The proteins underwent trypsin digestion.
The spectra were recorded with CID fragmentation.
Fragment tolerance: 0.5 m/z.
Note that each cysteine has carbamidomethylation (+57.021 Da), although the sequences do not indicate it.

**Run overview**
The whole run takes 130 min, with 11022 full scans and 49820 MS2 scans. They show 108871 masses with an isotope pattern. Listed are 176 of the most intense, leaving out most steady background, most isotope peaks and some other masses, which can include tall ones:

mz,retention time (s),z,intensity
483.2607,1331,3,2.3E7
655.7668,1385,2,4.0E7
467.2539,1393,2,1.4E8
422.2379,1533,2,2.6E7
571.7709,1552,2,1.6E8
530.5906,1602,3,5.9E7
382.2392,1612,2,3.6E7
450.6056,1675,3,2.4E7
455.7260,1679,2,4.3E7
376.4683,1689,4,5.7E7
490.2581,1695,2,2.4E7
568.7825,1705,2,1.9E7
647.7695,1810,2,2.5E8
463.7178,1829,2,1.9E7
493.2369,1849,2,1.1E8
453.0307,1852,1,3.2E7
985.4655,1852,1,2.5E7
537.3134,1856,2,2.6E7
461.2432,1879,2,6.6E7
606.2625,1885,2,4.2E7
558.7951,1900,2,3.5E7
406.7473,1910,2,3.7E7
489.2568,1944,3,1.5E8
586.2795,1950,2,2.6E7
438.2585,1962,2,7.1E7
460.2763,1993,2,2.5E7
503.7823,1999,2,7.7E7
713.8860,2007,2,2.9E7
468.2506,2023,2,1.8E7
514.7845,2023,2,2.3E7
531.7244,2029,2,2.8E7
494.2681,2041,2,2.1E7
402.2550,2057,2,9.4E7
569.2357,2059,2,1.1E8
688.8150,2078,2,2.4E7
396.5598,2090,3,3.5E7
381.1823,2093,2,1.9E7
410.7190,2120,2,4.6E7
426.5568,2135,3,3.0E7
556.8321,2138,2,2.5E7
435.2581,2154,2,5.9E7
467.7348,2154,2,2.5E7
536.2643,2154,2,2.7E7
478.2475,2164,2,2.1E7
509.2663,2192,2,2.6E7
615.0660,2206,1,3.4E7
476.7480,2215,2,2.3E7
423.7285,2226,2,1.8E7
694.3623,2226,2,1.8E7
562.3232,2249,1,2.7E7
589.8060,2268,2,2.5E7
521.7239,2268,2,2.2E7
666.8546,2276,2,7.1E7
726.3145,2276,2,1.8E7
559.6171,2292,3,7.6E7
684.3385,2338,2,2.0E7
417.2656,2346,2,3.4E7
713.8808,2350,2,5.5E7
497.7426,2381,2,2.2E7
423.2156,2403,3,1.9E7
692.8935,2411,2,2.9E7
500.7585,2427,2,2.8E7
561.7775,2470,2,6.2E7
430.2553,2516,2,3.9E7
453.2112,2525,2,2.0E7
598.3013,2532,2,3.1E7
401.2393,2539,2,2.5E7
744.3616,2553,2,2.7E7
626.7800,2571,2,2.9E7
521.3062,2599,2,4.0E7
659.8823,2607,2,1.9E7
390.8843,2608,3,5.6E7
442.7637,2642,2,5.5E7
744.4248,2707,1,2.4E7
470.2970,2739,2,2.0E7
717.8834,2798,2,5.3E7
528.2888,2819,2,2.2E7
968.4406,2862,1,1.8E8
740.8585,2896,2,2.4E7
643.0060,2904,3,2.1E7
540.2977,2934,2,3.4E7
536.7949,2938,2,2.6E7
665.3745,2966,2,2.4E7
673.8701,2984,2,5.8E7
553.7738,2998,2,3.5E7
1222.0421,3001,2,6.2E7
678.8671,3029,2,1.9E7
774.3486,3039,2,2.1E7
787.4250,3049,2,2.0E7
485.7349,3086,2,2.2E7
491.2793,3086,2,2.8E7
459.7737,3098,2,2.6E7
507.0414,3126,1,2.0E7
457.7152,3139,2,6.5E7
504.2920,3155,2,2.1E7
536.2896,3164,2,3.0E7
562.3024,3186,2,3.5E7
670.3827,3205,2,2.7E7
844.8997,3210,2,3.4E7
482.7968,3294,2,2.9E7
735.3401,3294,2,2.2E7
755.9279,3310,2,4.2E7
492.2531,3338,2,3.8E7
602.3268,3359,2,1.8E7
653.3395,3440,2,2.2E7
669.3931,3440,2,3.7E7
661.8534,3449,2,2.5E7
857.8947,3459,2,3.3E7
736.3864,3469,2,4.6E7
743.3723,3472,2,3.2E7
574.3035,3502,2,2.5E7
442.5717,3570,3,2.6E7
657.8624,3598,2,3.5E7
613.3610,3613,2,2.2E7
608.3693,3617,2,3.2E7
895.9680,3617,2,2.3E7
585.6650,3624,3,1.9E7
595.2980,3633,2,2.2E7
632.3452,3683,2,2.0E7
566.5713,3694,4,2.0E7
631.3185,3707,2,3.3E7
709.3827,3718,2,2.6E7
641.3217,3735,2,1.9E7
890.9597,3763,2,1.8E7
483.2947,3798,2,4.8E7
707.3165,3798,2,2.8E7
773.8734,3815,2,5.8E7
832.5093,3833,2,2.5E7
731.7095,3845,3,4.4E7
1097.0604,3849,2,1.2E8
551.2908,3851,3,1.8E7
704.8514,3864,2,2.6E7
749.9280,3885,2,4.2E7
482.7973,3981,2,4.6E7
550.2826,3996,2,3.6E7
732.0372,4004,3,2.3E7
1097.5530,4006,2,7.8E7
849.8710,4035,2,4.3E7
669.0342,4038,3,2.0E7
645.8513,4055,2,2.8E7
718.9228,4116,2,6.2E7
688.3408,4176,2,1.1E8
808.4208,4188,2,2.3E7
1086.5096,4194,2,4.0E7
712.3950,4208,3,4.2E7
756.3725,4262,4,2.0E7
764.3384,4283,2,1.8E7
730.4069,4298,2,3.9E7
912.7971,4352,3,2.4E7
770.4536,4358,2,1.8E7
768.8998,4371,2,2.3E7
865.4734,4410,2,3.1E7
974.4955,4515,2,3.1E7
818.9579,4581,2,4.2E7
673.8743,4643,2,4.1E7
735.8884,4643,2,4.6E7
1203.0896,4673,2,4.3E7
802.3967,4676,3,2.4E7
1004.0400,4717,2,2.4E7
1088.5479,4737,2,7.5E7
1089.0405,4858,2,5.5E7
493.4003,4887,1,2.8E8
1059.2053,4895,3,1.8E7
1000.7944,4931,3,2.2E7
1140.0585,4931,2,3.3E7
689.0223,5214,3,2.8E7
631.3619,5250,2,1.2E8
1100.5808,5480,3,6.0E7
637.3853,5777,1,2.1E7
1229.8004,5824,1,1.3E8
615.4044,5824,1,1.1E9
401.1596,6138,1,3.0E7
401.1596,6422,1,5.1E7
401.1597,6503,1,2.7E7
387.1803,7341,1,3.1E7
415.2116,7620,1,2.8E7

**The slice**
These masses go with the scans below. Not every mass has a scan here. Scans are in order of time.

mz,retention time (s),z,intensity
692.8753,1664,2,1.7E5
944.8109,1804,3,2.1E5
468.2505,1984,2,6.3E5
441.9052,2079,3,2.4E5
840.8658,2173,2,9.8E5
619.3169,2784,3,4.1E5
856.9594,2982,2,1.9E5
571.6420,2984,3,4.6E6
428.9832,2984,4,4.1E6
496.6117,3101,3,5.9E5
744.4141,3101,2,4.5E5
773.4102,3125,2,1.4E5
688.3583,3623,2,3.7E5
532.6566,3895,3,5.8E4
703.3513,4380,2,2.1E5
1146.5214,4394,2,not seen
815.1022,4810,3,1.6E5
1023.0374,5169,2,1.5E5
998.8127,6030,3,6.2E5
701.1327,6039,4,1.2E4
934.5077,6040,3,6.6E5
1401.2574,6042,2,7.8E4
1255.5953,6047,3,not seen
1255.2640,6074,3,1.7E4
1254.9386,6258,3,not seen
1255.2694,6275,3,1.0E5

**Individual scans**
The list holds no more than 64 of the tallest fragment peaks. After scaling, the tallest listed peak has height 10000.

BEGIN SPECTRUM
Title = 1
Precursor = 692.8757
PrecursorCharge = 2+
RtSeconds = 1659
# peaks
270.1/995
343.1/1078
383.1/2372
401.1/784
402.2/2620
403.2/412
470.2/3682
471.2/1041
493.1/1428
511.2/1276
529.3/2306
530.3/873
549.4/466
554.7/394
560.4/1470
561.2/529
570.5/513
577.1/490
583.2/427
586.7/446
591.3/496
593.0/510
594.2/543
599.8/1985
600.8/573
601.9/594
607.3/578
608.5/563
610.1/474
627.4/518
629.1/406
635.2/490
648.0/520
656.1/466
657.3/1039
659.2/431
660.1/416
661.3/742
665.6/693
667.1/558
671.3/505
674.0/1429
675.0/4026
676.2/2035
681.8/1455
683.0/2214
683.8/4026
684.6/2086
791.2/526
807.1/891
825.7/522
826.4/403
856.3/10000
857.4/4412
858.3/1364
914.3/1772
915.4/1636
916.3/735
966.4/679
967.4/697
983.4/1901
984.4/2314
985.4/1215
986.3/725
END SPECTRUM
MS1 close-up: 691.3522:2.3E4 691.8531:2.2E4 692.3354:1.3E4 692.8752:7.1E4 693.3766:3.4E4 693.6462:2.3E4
Fragment assignments: 402.2 -> y4; 560.4 -> y6; 856.3 -> y9; 984.4 -> y10; 549.4 -> y11++; 599.8 -> y12++; 401.1 -> b4; 529.3 -> b5; 983.4 -> b10; 671.3 -> y7-NH3; 967.4 -> y10-NH3; 270.1 -> b3-H2O; 383.1 -> b4-H2O; 511.2 -> b5-H2O; 683.8 -> prec-H2O++; 403.2 -> y4 isotope; 530.3 -> b5 isotope; 857.4 -> y9 isotope; 985.4 -> y10 isotope
Peptide: SVTLQPAQGTPSAK
Match confidence: high
Other candidates: n/a

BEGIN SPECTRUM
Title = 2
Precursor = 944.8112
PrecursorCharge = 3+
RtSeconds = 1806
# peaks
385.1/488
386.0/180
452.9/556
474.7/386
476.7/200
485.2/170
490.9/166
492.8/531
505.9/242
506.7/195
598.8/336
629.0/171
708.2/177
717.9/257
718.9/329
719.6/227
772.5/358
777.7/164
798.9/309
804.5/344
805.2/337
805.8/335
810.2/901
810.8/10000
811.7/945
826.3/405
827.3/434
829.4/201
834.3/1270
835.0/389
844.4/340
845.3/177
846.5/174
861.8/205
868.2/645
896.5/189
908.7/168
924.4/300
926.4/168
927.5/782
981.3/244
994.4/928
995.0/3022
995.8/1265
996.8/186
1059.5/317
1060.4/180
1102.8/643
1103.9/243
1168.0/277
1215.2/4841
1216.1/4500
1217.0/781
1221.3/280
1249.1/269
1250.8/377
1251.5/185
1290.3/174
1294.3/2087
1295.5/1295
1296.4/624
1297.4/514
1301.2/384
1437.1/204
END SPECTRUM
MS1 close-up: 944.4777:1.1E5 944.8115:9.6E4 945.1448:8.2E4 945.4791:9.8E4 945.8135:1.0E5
Fragment assignments: 994.4 -> y19++; 1102.8 -> y21++; 1215.2 -> y23++; 1250.8 -> y24++; 834.3 -> y24+++; 1301.2 -> y25++; 844.4 -> b8; 826.3 -> b8-H2O; 827.3 -> b8-NH3; 924.4 -> b9-NH3; 810.8 -> y23+++ or b16-H2O++; 845.3 -> b8 isotope
Peptide: TETAPQSEPQAQAVAQPKPEVNSAPQK as its M+1 isotope
Match confidence: moderate
Other candidates: n/a

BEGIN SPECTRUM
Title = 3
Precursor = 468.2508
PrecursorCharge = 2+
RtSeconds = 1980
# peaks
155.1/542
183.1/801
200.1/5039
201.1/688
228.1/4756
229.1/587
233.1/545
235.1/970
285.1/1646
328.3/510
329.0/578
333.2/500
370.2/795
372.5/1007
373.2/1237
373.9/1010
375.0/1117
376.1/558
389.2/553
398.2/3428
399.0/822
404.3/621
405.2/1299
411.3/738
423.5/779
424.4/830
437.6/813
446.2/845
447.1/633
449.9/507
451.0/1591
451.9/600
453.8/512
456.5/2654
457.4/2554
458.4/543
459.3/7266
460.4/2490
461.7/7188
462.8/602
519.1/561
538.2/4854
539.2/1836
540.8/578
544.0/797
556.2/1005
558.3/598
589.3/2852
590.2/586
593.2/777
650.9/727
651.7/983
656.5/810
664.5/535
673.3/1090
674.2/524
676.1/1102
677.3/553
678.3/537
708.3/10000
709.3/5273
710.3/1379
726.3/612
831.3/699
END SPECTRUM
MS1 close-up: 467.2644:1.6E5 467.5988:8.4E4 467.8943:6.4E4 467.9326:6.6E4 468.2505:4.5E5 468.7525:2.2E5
Fragment assignments: 375.0 -> y3; 538.2 -> y4; 708.3 -> y6; 411.3 -> y7++; 228.1 -> b2; 285.1 -> b3; 398.2 -> b4; 200.1 -> a2; 370.2 -> a4; 459.3 -> prec-H2O++; 399.0 -> b4 isotope; 539.2 -> y4 isotope; 709.3 -> y6 isotope
Peptide: NLGLYAER
Match confidence: moderate
Other candidates: n/a

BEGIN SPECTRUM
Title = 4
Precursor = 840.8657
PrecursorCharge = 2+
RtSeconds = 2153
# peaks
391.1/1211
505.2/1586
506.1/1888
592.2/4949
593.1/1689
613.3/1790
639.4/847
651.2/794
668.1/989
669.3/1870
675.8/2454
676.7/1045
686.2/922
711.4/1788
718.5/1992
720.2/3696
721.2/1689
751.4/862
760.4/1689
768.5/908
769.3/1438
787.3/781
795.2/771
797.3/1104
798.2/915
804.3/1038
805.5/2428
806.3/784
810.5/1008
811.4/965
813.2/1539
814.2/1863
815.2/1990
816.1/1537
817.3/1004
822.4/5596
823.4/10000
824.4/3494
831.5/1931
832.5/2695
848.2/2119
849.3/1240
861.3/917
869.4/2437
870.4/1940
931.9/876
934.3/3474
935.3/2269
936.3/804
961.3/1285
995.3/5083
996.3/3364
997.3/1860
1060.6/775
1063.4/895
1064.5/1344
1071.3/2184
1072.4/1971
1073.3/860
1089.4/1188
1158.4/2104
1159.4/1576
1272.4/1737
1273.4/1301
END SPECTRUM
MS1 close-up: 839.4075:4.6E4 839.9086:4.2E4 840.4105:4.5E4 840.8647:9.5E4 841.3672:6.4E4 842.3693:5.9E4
Fragment assignments: 391.1 -> y3; 592.2 -> y5; 720.2 -> y6; 848.2 -> y7; 995.3 -> y8; 686.2 -> b6; 961.3 -> b8; 1089.4 -> b9; 506.1 -> b5-NH3; 668.1 -> b6-H2O; 815.2 -> b7-H2O; 1071.3 -> b9-H2O; 505.2 -> y4 or b5-H2O; 1158.4 -> y9 or b10-H2O; 1272.4 -> y10 or b11-H2O; 593.1 -> y5 isotope; 721.2 -> y6 isotope; 849.3 -> y7 isotope; 996.3 -> y8 isotope
Peptide: GSTYNYFQQSNTDR
Match confidence: very high
Other candidates: n/a

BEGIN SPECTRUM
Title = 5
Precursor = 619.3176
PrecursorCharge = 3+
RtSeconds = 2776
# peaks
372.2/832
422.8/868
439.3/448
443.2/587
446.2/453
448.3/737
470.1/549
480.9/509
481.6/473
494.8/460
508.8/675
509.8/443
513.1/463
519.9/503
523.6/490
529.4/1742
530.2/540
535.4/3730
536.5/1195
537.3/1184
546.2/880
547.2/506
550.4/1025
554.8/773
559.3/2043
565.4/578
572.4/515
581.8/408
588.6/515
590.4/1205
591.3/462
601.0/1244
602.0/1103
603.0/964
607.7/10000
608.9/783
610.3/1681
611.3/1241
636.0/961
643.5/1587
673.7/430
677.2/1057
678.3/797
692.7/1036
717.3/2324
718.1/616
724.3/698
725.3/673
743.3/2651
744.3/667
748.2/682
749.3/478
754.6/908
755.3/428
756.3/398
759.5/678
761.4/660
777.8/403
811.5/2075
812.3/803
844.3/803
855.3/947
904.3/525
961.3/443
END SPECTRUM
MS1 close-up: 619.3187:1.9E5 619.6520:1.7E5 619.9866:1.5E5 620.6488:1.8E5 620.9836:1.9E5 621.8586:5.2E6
Fragment assignments: 546.2 -> y5; 677.2 -> y6; 748.2 -> y7; 448.3 -> y8++; 717.3 -> y13++; 811.5 -> y15++; 961.3 -> b9; 554.8 -> b10++; 590.4 -> b11++; 535.4 -> y15-H2O+++; 855.3 -> b16++ or y16++
Peptide: FSTSTRPAIFAMSNPTK
Match confidence: very high
Other candidates: n/a

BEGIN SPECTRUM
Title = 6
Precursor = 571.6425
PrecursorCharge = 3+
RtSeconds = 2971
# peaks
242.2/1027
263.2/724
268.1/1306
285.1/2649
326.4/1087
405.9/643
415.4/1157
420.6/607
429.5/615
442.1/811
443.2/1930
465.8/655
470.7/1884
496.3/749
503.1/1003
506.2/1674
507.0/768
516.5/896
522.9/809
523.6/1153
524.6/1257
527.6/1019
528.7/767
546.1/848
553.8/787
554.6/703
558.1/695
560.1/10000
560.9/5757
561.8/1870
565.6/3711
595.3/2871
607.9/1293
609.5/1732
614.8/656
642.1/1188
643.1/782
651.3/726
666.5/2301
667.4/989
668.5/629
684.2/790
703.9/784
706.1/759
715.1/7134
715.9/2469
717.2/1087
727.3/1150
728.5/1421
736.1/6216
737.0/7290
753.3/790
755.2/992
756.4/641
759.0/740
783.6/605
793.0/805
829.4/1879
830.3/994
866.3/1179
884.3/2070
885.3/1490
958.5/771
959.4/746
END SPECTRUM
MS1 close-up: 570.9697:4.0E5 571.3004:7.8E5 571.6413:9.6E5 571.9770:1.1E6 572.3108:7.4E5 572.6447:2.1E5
Fragment assignments: 496.3 -> y4; 595.3 -> y5; 666.5 -> y6; 829.4 -> y7; 415.4 -> y7++; 958.5 -> y8; 715.1 -> y14++; 285.1 -> b2; 642.1 -> b7; 755.2 -> b8; 884.3 -> b9; 524.6 -> b10++; 560.1 -> b11++; 609.5 -> b12++; 727.3 -> b14++; 866.3 -> b9-H2O; 522.9 -> y15+++ or b15+++; 565.6 -> prec-H2O+++; 667.4 -> y6 isotope; 830.3 -> y7 isotope; 885.3 -> b9 isotope
Peptide: FHGTGAAIEYAVVHLK
Match confidence: very high
Other candidates: n/a

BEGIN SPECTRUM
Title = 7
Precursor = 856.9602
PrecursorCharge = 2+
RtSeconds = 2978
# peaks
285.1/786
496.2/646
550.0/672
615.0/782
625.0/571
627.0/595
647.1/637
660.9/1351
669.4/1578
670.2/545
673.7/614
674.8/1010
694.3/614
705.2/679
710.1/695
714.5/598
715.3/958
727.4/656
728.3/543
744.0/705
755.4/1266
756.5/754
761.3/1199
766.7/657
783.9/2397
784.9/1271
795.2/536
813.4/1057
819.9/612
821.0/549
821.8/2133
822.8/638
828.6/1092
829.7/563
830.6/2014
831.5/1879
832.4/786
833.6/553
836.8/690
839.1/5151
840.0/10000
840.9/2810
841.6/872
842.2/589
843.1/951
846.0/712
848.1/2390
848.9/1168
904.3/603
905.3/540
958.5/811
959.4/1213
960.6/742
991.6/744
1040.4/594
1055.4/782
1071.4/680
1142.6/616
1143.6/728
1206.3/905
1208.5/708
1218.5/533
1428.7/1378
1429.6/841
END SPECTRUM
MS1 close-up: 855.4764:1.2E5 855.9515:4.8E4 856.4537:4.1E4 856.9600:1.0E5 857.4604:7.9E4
The same neutral mass as scan 6, at another charge and at about the same time. The peaks in common include that scan's b2, b8, y4, y8 and y14++.
Fragment assignments: 496.2 -> y4; 958.5 -> y8; 1142.6 -> y10; 1428.7 -> y14; 715.3 -> y14++; 285.1 -> b2; 755.4 -> b8; 848.1 -> prec-H2O++; 756.5 -> b8 isotope; 1429.6 -> y14 isotope
Peptide: FHGTGAAIEYAVVHLK
Match confidence: high
Other candidates: n/a

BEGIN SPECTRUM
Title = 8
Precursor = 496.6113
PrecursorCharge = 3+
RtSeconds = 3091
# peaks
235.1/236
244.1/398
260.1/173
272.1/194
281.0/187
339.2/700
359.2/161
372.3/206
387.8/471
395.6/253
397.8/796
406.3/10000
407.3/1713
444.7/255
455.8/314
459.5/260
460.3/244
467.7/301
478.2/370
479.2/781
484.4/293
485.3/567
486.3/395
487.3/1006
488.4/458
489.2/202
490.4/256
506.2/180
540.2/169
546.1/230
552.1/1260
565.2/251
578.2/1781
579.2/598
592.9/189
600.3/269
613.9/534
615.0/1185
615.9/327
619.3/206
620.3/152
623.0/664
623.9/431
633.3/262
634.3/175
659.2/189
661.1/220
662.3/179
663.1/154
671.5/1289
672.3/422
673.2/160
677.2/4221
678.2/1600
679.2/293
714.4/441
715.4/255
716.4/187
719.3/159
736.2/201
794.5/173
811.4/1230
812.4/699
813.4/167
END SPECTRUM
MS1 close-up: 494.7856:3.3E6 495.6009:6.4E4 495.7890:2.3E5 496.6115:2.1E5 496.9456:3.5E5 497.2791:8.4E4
Fragment assignments: 487.3 -> y4; 600.3 -> y5; 714.4 -> y6; 811.4 -> y7; 406.3 -> y7++; 455.8 -> y8++; 578.2 -> b5; 677.2 -> b6; 339.2 -> b6++; 444.7 -> b8++; 565.2 -> b10++; 615.0 -> b11++; 671.5 -> b12++; 579.2 -> b5 isotope; 678.2 -> b6 isotope; 715.4 -> y6 isotope; 812.4 -> y7 isotope
Peptide: HPDIDVPNLQVIK
Match confidence: very high
Other candidates: n/a

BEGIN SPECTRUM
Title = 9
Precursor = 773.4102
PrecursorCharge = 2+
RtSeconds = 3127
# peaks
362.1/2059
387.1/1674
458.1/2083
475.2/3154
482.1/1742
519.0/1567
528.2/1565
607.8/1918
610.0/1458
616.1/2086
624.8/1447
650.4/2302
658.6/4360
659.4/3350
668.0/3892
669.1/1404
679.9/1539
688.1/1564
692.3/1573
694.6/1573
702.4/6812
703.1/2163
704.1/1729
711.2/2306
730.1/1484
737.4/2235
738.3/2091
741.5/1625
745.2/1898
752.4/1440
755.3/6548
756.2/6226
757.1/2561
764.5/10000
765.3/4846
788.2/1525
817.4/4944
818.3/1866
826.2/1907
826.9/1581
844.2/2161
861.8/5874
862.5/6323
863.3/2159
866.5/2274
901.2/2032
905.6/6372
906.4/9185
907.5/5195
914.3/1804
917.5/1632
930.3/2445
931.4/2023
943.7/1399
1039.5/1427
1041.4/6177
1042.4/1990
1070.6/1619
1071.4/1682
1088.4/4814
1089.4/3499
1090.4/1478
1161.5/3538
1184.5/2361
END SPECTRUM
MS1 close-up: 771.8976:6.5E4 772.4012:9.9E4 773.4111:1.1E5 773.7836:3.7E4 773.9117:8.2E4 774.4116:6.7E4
Fragment assignments: 362.1 -> y3; 475.2 -> y4; 702.4 -> y6; 817.4 -> y7; 1088.4 -> y10; 387.1 -> b4; 458.1 -> b5; 616.1 -> b7; 844.2 -> b9; 1071.4 -> b11; 1184.5 -> b12; 711.2 -> b8-H2O; 826.2 -> b9-H2O; 930.3 -> y8 or a10; 764.5 -> prec-H2O++; 818.3 -> y7 isotope; 1089.4 -> y10 isotope
Peptide: IGDTAGTIDNIIQSK
Match confidence: very high
Other candidates: n/a

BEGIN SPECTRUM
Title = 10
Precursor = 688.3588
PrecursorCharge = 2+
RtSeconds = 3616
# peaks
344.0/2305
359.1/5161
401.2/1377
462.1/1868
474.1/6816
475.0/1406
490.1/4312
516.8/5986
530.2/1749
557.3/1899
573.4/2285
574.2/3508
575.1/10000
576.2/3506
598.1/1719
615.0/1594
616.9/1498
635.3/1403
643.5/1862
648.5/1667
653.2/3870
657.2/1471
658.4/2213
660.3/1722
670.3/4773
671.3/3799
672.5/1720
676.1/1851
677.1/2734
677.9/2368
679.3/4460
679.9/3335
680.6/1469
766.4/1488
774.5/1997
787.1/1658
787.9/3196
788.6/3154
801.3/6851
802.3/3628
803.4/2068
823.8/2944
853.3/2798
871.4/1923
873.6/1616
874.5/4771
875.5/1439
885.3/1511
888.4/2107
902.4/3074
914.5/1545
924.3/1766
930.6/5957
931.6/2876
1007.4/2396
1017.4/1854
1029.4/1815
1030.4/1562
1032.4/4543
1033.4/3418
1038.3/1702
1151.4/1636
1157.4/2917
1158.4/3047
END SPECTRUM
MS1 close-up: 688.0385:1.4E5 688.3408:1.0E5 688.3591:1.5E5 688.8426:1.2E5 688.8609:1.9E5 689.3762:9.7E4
Fragment assignments: 359.1 -> y3; 474.1 -> y4; 801.3 -> y7; 401.2 -> y7++; 914.5 -> y8; 1029.4 -> y9; 1157.4 -> y11; 462.1 -> b5; 902.4 -> b9; 1017.4 -> b10; 670.3 -> b7-H2O; 575.1 -> y5 or b6; 679.3 -> prec-H2O++; 475.0 -> y4 isotope; 802.3 -> y7 isotope
Peptide: AFGADLILTDPDK
Match confidence: very high
Other candidates: n/a

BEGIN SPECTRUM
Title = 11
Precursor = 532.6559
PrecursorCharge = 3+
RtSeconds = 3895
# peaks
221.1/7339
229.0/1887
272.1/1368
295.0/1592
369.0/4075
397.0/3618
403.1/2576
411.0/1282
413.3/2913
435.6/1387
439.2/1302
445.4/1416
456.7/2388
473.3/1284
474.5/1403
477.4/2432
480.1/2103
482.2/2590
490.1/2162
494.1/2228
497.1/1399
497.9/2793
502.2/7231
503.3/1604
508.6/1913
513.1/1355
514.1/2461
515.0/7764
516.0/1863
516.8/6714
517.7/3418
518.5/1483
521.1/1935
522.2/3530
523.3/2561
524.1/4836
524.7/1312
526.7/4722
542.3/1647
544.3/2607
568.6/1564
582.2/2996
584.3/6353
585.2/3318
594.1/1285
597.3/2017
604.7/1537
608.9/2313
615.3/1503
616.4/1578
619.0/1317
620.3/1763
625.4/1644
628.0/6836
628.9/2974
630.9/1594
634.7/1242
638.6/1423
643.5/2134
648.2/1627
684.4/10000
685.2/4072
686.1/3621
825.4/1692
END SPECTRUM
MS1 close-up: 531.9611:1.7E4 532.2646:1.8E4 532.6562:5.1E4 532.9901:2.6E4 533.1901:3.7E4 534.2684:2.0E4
Fragment assignments: 272.1 -> y2; 403.1 -> y3; 502.2 -> y4; 615.3 -> y5; 825.4 -> y7; 477.4 -> y8++; 584.3 -> y10++; 628.0 -> y11++; 684.4 -> y12++; 229.0 -> b2; 542.3 -> b5; 643.5 -> b6; 597.3 -> b11++ or y5-H2O; 526.7 -> prec-H2O+++; 503.3 -> y4 isotope
Peptide: LDLSLTKPIIVMPR
Match confidence: very high
Other candidates: n/a

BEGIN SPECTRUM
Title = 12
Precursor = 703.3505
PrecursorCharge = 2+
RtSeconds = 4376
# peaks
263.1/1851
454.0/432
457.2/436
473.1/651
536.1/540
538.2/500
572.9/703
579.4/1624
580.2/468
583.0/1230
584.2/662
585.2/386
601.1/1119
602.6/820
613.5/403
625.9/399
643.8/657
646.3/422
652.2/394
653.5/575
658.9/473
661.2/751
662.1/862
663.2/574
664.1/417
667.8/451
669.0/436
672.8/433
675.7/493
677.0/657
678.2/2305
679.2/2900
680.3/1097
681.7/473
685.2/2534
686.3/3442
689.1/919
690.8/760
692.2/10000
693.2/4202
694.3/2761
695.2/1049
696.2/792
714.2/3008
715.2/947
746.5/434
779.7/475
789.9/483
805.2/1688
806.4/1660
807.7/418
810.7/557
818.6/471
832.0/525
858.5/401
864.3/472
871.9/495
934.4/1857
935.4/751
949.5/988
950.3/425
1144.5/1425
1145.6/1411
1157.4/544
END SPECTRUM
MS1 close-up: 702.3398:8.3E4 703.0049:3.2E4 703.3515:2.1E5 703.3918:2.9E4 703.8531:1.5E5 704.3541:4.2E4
Fragment assignments: 692.2 -> y7; 805.2 -> y8; 949.5 -> y10; 457.2 -> b4; 601.1 -> b6; 714.2 -> b7; 583.0 -> b6-H2O; 693.2 -> y7 isotope; 715.2 -> b7 isotope; 950.3 -> y10 isotope
Peptide: NQLTGSIPDSFGGL
Match confidence: low
Other candidates: n/a

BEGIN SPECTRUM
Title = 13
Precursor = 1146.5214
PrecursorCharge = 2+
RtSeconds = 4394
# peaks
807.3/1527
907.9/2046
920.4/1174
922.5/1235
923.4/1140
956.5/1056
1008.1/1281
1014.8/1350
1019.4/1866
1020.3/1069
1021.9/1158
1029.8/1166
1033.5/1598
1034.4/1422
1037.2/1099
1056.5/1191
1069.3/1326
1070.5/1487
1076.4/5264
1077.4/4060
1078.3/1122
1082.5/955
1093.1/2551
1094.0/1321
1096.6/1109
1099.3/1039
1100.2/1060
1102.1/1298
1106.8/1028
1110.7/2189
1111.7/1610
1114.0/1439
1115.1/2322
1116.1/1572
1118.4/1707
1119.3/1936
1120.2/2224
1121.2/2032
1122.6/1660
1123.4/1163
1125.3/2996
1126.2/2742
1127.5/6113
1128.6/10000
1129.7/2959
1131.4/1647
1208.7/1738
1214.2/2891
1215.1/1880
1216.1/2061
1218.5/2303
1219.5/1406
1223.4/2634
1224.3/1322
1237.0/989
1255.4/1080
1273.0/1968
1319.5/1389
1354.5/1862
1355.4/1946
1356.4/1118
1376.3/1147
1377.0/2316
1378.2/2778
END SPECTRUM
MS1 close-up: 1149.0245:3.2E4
Fragment assignments: 807.3 -> y7; 922.5 -> y8; 1019.4 -> y9; 1076.4 -> y10; 1223.4 -> y11; 1354.5 -> y12; 1069.3 -> b10; 920.4 -> b9-H2O; 1255.4 -> b12-H2O; 1020.3 -> y9 isotope; 1077.4 -> y10 isotope; 1224.3 -> y11 isotope; 1355.4 -> y12 isotope
Peptide: FGGDTPYSLMFGPDLCGTQTK
Match confidence: low
Other candidates: FGGDTPYSLMFGPDICGTQTK (low)

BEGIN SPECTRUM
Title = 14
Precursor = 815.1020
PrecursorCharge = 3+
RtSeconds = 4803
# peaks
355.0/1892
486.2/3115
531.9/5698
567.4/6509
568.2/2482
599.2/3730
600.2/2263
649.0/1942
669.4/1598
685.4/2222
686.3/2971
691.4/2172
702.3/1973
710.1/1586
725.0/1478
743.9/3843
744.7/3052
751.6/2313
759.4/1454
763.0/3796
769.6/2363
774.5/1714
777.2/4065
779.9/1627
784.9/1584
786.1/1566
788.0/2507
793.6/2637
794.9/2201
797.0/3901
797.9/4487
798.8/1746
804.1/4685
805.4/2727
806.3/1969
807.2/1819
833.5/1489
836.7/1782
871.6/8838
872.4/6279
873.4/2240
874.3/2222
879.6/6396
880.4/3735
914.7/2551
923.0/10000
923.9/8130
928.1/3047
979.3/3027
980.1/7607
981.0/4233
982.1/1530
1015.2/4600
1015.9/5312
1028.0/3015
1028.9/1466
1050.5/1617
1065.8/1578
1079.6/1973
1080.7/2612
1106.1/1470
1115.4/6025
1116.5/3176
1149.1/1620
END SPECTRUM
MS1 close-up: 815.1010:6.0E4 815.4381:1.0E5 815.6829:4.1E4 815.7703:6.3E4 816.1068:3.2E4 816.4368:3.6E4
Fragment assignments: 836.7 -> y7; 567.4 -> y10++; 649.0 -> y11++; 879.6 -> y15++; 923.0 -> y16++; 1015.2 -> y18++; 1079.6 -> y19++; 1115.4 -> y20++; 743.9 -> y20+++; 486.2 -> b5; 599.2 -> b6; 686.3 -> b7; 833.5 -> b8; 691.4 -> b13++; 1149.1 -> b21++
Peptide: DVAEAISFSNLYAPEHLIINVK
Match confidence: very high
Other candidates: n/a

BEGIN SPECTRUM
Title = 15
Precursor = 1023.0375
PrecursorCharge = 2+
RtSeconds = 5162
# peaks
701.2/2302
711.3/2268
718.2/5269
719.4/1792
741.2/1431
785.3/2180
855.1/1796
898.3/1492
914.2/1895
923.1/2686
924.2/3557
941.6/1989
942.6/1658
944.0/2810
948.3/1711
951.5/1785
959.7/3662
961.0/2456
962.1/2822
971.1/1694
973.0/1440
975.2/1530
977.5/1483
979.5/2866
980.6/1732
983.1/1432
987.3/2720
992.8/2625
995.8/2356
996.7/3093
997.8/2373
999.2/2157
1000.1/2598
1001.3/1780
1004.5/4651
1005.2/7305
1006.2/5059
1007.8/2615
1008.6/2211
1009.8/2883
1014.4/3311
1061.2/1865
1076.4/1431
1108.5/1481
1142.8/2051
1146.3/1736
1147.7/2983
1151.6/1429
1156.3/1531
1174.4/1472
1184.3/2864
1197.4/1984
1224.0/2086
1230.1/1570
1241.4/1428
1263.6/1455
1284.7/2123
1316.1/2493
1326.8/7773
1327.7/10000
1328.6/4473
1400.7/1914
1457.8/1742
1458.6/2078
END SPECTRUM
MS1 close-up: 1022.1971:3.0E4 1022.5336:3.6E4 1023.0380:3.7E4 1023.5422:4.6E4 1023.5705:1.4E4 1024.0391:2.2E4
Fragment assignments: 785.3 -> y7; 1326.8 -> y13; 1457.8 -> y14; 718.2 -> b6; 987.3 -> b9; 701.2 -> b6-NH3; 1014.4 -> prec-NH3++; 719.4 -> b6 isotope
Peptide: DDIDQMPATNASVLISILK as its M+1 isotope
Match confidence: low
Other candidates: n/a

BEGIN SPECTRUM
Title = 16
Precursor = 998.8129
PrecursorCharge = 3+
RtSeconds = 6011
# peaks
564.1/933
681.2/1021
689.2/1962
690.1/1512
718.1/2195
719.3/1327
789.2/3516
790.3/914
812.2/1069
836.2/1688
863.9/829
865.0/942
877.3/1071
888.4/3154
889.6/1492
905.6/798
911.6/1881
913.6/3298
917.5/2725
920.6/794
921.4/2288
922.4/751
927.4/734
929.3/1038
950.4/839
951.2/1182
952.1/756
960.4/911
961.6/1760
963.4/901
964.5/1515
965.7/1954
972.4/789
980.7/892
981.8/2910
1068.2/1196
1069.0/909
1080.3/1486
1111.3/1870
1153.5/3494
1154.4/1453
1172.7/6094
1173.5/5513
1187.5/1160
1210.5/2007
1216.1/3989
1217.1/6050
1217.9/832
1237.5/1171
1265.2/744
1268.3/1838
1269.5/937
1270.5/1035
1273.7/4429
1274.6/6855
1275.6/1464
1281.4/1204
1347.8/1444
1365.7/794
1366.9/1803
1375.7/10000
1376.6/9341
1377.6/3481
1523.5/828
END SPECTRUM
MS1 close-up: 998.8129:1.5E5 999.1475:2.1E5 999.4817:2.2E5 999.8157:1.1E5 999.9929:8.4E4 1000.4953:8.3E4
Fragment assignments: 689.2 -> y7; 836.2 -> y8; 951.2 -> y9; 1268.3 -> y12; 1172.7 -> y22++; 1216.1 -> y23++; 1273.7 -> y24++; 1375.7 -> y26++; 917.5 -> y26+++; 564.1 -> b5; 863.9 -> b16++; 921.4 -> b17++; 1080.3 -> b20++; 1153.5 -> y11 or b21++; 952.1 -> y9 isotope; 1269.5 -> y12 isotope
Peptide: LMGFDSPIFNALAHVLDSDDFPSSGVDK
Match confidence: high
Other candidates: n/a

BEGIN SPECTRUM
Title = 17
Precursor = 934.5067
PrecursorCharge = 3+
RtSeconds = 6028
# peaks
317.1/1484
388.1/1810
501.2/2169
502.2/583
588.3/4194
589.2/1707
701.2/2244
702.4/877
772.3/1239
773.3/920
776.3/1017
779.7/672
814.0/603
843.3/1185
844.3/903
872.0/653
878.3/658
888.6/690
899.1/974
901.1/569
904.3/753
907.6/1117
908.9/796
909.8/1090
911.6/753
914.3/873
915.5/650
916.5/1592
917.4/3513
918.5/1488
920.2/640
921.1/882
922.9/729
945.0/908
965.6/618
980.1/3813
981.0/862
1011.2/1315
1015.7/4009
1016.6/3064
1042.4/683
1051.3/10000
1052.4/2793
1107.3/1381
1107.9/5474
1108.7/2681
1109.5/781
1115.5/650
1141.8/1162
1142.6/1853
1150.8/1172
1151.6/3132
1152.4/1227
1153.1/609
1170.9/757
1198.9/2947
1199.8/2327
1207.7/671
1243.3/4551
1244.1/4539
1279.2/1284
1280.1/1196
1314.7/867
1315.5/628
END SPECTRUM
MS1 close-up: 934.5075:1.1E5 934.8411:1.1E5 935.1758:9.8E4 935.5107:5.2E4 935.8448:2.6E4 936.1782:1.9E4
Fragment assignments: 317.1 -> y3; 388.1 -> y4; 501.2 -> y5; 588.3 -> y6; 701.2 -> y7; 772.3 -> y8; 843.3 -> y9; 914.3 -> y10; 776.3 -> b8; 1142.6 -> b12; 945.0 -> b19++; 980.1 -> b20++; 1015.7 -> b21++; 1051.3 -> b22++; 1107.9 -> b23++; 1151.6 -> b24++; 1207.7 -> b25++; 1243.3 -> b26++; 1314.7 -> b28++; 1198.9 -> y25++ or b25-H2O++; 502.2 -> y5 isotope; 589.2 -> y6 isotope; 702.4 -> y7 isotope
Peptide: YGIAVGNTPGVLTETTAELAAALSLAAAR
Match confidence: high
Other candidates: n/a

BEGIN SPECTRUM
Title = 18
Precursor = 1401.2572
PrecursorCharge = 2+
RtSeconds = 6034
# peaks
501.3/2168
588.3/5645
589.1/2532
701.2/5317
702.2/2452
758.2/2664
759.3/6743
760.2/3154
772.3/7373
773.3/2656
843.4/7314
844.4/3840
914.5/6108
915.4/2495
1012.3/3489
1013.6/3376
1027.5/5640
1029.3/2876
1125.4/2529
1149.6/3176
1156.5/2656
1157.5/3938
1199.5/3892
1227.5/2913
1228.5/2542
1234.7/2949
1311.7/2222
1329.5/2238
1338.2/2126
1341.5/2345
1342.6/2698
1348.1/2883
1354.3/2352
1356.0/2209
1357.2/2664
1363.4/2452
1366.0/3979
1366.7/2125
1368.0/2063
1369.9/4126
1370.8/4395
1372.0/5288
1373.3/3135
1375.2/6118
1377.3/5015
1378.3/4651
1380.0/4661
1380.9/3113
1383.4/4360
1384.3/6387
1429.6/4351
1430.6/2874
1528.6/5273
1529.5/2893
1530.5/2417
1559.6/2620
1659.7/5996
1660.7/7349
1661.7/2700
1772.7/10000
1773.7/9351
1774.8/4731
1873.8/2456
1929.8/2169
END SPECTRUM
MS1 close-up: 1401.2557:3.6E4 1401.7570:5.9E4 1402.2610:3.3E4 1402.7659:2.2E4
Same neutral mass as scan 17, at another charge and at about the same time. Shared peaks include that scan's y5, y6, y7, y8, y9 and y10.
Fragment assignments: 501.3 -> y5; 588.3 -> y6; 701.2 -> y7; 772.3 -> y8; 843.4 -> y9; 914.5 -> y10; 1027.5 -> y11; 1156.5 -> y12; 1429.6 -> y15; 1659.7 -> y17; 1772.7 -> y18; 1013.6 -> y21++; 1149.6 -> y24++; 1234.7 -> y26++; 1029.3 -> b11; 758.2 -> b8-H2O; 759.3 -> b8-NH3; 1012.3 -> b11-NH3; 1125.4 -> b12-NH3; 589.1 -> y6 isotope; 702.2 -> y7 isotope; 760.2 -> b8-NH3 isotope; 773.3 -> y8 isotope; 844.4 -> y9 isotope; 915.4 -> y10 isotope; 1430.6 -> y15 isotope; 1660.7 -> y17 isotope; 1773.7 -> y18 isotope
Peptide: YGIAVGNTPGVLTETTAELAAALSLAAAR
Match confidence: very high
Other candidates: n/a

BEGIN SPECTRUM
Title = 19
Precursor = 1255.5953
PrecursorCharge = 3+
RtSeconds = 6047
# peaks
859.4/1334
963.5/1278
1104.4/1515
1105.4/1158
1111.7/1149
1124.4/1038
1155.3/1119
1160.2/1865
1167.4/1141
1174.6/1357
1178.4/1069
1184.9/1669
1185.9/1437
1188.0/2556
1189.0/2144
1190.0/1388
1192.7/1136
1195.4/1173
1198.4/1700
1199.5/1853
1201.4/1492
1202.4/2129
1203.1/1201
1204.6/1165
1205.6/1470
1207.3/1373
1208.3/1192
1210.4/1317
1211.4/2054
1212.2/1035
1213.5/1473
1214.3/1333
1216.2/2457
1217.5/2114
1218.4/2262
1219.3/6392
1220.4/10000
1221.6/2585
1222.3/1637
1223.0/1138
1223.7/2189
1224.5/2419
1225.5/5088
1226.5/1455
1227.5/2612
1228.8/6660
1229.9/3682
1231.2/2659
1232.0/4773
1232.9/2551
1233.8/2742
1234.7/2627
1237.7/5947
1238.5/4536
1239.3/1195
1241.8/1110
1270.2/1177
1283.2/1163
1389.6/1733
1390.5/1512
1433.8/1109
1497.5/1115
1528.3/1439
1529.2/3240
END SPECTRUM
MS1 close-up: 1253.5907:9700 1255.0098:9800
Fragment assignments: 1220.4 -> y13; 859.4 -> y18++; 1389.6 -> y28++; 1221.6 -> y13 isotope
Peptide: NYPDPQALSDALTDLFDGLNNVAVDPN[Deamidated]GGGFAAGQTK as its M+1 isotope
Match confidence: very low
Other candidates: N[Deamidated]YPDPQALSDALTDLFDGLNNVAVDPNGGGFAAGQTK as its M+1 isotope (very low); NYPDPQALSDALTDLFDGLN[Deamidated]NVAVDPNGGGFAAGQTK as its M+1 isotope (very low); NYPDPQALSDALTDLFDGLNN[Deamidated]VAVDPNGGGFAAGQTK as its M+1 isotope (very low)

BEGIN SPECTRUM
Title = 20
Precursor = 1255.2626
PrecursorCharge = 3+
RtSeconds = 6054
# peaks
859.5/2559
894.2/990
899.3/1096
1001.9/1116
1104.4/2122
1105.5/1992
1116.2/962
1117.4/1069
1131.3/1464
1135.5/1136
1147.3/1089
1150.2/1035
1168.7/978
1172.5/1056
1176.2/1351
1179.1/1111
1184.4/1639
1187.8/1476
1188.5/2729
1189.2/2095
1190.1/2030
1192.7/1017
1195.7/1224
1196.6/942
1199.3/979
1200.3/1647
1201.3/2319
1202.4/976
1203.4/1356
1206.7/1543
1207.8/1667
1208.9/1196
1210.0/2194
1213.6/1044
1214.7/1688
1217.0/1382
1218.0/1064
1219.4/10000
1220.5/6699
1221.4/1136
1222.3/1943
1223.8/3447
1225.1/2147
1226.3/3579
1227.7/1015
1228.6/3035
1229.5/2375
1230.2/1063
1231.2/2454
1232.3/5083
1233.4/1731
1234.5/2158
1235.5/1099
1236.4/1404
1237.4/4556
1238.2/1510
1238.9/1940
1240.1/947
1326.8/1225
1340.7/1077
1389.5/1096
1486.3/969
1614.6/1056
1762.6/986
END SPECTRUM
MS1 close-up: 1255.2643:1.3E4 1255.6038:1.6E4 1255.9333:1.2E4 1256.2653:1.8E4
Fragment assignments: 859.5 -> y18++; 1001.9 -> y21++; 1389.5 -> y28++; 899.3 -> b8; 1172.5 -> b11; 1614.6 -> b15; 1187.8 -> b22++
Peptide: NYPDPQALSDALTDLFDGLNNVAVDPN[Deamidated]GGGFAAGQTK
Match confidence: low
Other candidates: NYPDPQALSDALTDLFDGLN[Deamidated]NVAVDPNGGGFAAGQTK (very low); NYPDPQALSDALTDLFDGLNN[Deamidated]VAVDPNGGGFAAGQTK (very low); NYPDPQALSDALTDLFDGLNNVAVDPNGGGFAAGQ[Deamidated]TK (very low)

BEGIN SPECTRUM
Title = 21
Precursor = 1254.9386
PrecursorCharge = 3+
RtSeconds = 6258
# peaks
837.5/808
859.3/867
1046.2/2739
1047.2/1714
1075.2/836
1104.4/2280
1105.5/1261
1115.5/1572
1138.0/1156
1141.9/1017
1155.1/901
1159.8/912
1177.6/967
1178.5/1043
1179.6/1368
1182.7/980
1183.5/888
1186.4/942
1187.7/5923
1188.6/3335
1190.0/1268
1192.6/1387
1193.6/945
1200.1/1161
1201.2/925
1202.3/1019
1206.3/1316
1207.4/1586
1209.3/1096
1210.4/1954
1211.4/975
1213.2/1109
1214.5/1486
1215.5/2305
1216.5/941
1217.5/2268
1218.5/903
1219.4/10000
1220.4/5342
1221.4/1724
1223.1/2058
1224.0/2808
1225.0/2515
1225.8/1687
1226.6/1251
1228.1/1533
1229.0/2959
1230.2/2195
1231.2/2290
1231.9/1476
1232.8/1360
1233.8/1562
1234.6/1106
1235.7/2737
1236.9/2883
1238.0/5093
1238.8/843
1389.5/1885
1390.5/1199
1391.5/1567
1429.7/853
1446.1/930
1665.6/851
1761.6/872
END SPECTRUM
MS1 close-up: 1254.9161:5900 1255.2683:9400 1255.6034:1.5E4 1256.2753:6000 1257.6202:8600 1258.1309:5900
Fragment assignments: 1104.4 -> y12; 1219.4 -> y13; 1389.5 -> y15; 1075.2 -> y22++; 1761.6 -> b16; 1138.0 -> b21++; 1187.7 -> b22++; 1223.1 -> b23++; 1665.6 -> b33++; 1105.5 -> y12 isotope; 1220.4 -> y13 isotope; 1390.5 -> y15 isotope
Peptide: NYPDPQALSDALTDLFDGLNNVAVDPNGGGFAAGQTK
Match confidence: low
Other candidates: n/a

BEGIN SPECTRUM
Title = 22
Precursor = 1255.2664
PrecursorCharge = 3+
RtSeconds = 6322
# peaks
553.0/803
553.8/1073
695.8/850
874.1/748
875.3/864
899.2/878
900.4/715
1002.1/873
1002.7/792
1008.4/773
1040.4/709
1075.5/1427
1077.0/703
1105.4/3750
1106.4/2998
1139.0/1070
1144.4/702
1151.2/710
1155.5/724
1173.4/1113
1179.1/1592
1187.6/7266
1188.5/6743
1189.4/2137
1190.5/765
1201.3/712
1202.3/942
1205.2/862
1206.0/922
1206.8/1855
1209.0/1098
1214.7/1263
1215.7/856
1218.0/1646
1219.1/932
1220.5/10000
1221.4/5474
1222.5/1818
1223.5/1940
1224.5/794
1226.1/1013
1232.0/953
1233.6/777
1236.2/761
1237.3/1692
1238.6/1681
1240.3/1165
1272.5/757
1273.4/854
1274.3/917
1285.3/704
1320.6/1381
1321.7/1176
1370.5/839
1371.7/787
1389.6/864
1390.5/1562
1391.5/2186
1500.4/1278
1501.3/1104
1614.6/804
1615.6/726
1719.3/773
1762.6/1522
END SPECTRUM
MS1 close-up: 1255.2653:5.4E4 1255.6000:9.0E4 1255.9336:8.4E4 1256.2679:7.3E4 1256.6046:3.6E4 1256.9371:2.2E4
Fragment assignments: 1008.4 -> y11; 1105.4 -> y12; 1220.5 -> y13; 1390.5 -> y15; 695.8 -> y15++; 1002.1 -> y21++; 1075.5 -> y22++; 1240.3 -> y25++; 1389.6 -> y28++; 899.2 -> b8; 1285.3 -> b12; 1614.6 -> b15; 1187.6 -> b22++; 1223.5 -> b23++; 1272.5 -> b24++; 875.3 -> y10-H2O; 1202.3 -> y13-H2O; 1155.5 -> b11-NH3; 1144.4 -> a11; 1106.4 -> y12 isotope; 1221.4 -> y13 isotope; 1615.6 -> b15 isotope
Peptide: NYPDPQALSDALTDLFDGLNNVAVDPN[Deamidated]GGGFAAGQTK
Match confidence: moderate
Other candidates: n/a

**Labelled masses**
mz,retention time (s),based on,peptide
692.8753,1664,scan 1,SVTLQPAQGTPSAK
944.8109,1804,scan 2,TETAPQSEPQAQAVAQPKPEVNSAPQK as its M+1 isotope (uncertain)
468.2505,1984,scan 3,NLGLYAER (uncertain)
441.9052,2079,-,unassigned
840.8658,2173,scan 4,GSTYNYFQQSNTDR
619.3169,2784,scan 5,FSTSTRPAIFAMSNPTK
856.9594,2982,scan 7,FHGTGAAIEYAVVHLK
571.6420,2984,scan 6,FHGTGAAIEYAVVHLK
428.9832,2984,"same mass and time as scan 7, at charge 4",FHGTGAAIEYAVVHLK
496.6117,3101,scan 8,HPDIDVPNLQVIK
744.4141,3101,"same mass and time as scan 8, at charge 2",HPDIDVPNLQVIK
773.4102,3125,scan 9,IGDTAGTIDNIIQSK
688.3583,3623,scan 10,AFGADLILTDPDK
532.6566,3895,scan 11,LDLSLTKPIIVMPR
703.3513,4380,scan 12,NQLTGSIPDSFGGL (uncertain)
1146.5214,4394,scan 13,FGGDTPYSLMFGPDLCGTQTK (I or L uncertain)
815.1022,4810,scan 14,DVAEAISFSNLYAPEHLIINVK
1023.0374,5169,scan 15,DDIDQMPATNASVLISILK as its M+1 isotope (only a guess)
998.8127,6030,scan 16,LMGFDSPIFNALAHVLDSDDFPSSGVDK
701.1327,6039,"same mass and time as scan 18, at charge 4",YGIAVGNTPGVLTETTAELAAALSLAAAR
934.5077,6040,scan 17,YGIAVGNTPGVLTETTAELAAALSLAAAR
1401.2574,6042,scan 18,YGIAVGNTPGVLTETTAELAAALSLAAAR
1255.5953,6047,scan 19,NYPDPQALSDALTDLFDGLNNVAVDPN[Deamidated]GGGFAAGQTK as its M+1 isotope (only a guess)
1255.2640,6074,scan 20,NYPDPQALSDALTDLFDGLNNVAVDPN[Deamidated]GGGFAAGQTK (site uncertain)
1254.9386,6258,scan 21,NYPDPQALSDALTDLFDGLNNVAVDPNGGGFAAGQTK (uncertain)
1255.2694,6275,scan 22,NYPDPQALSDALTDLFDGLNNVAVDPN[Deamidated]GGGFAAGQTK (uncertain)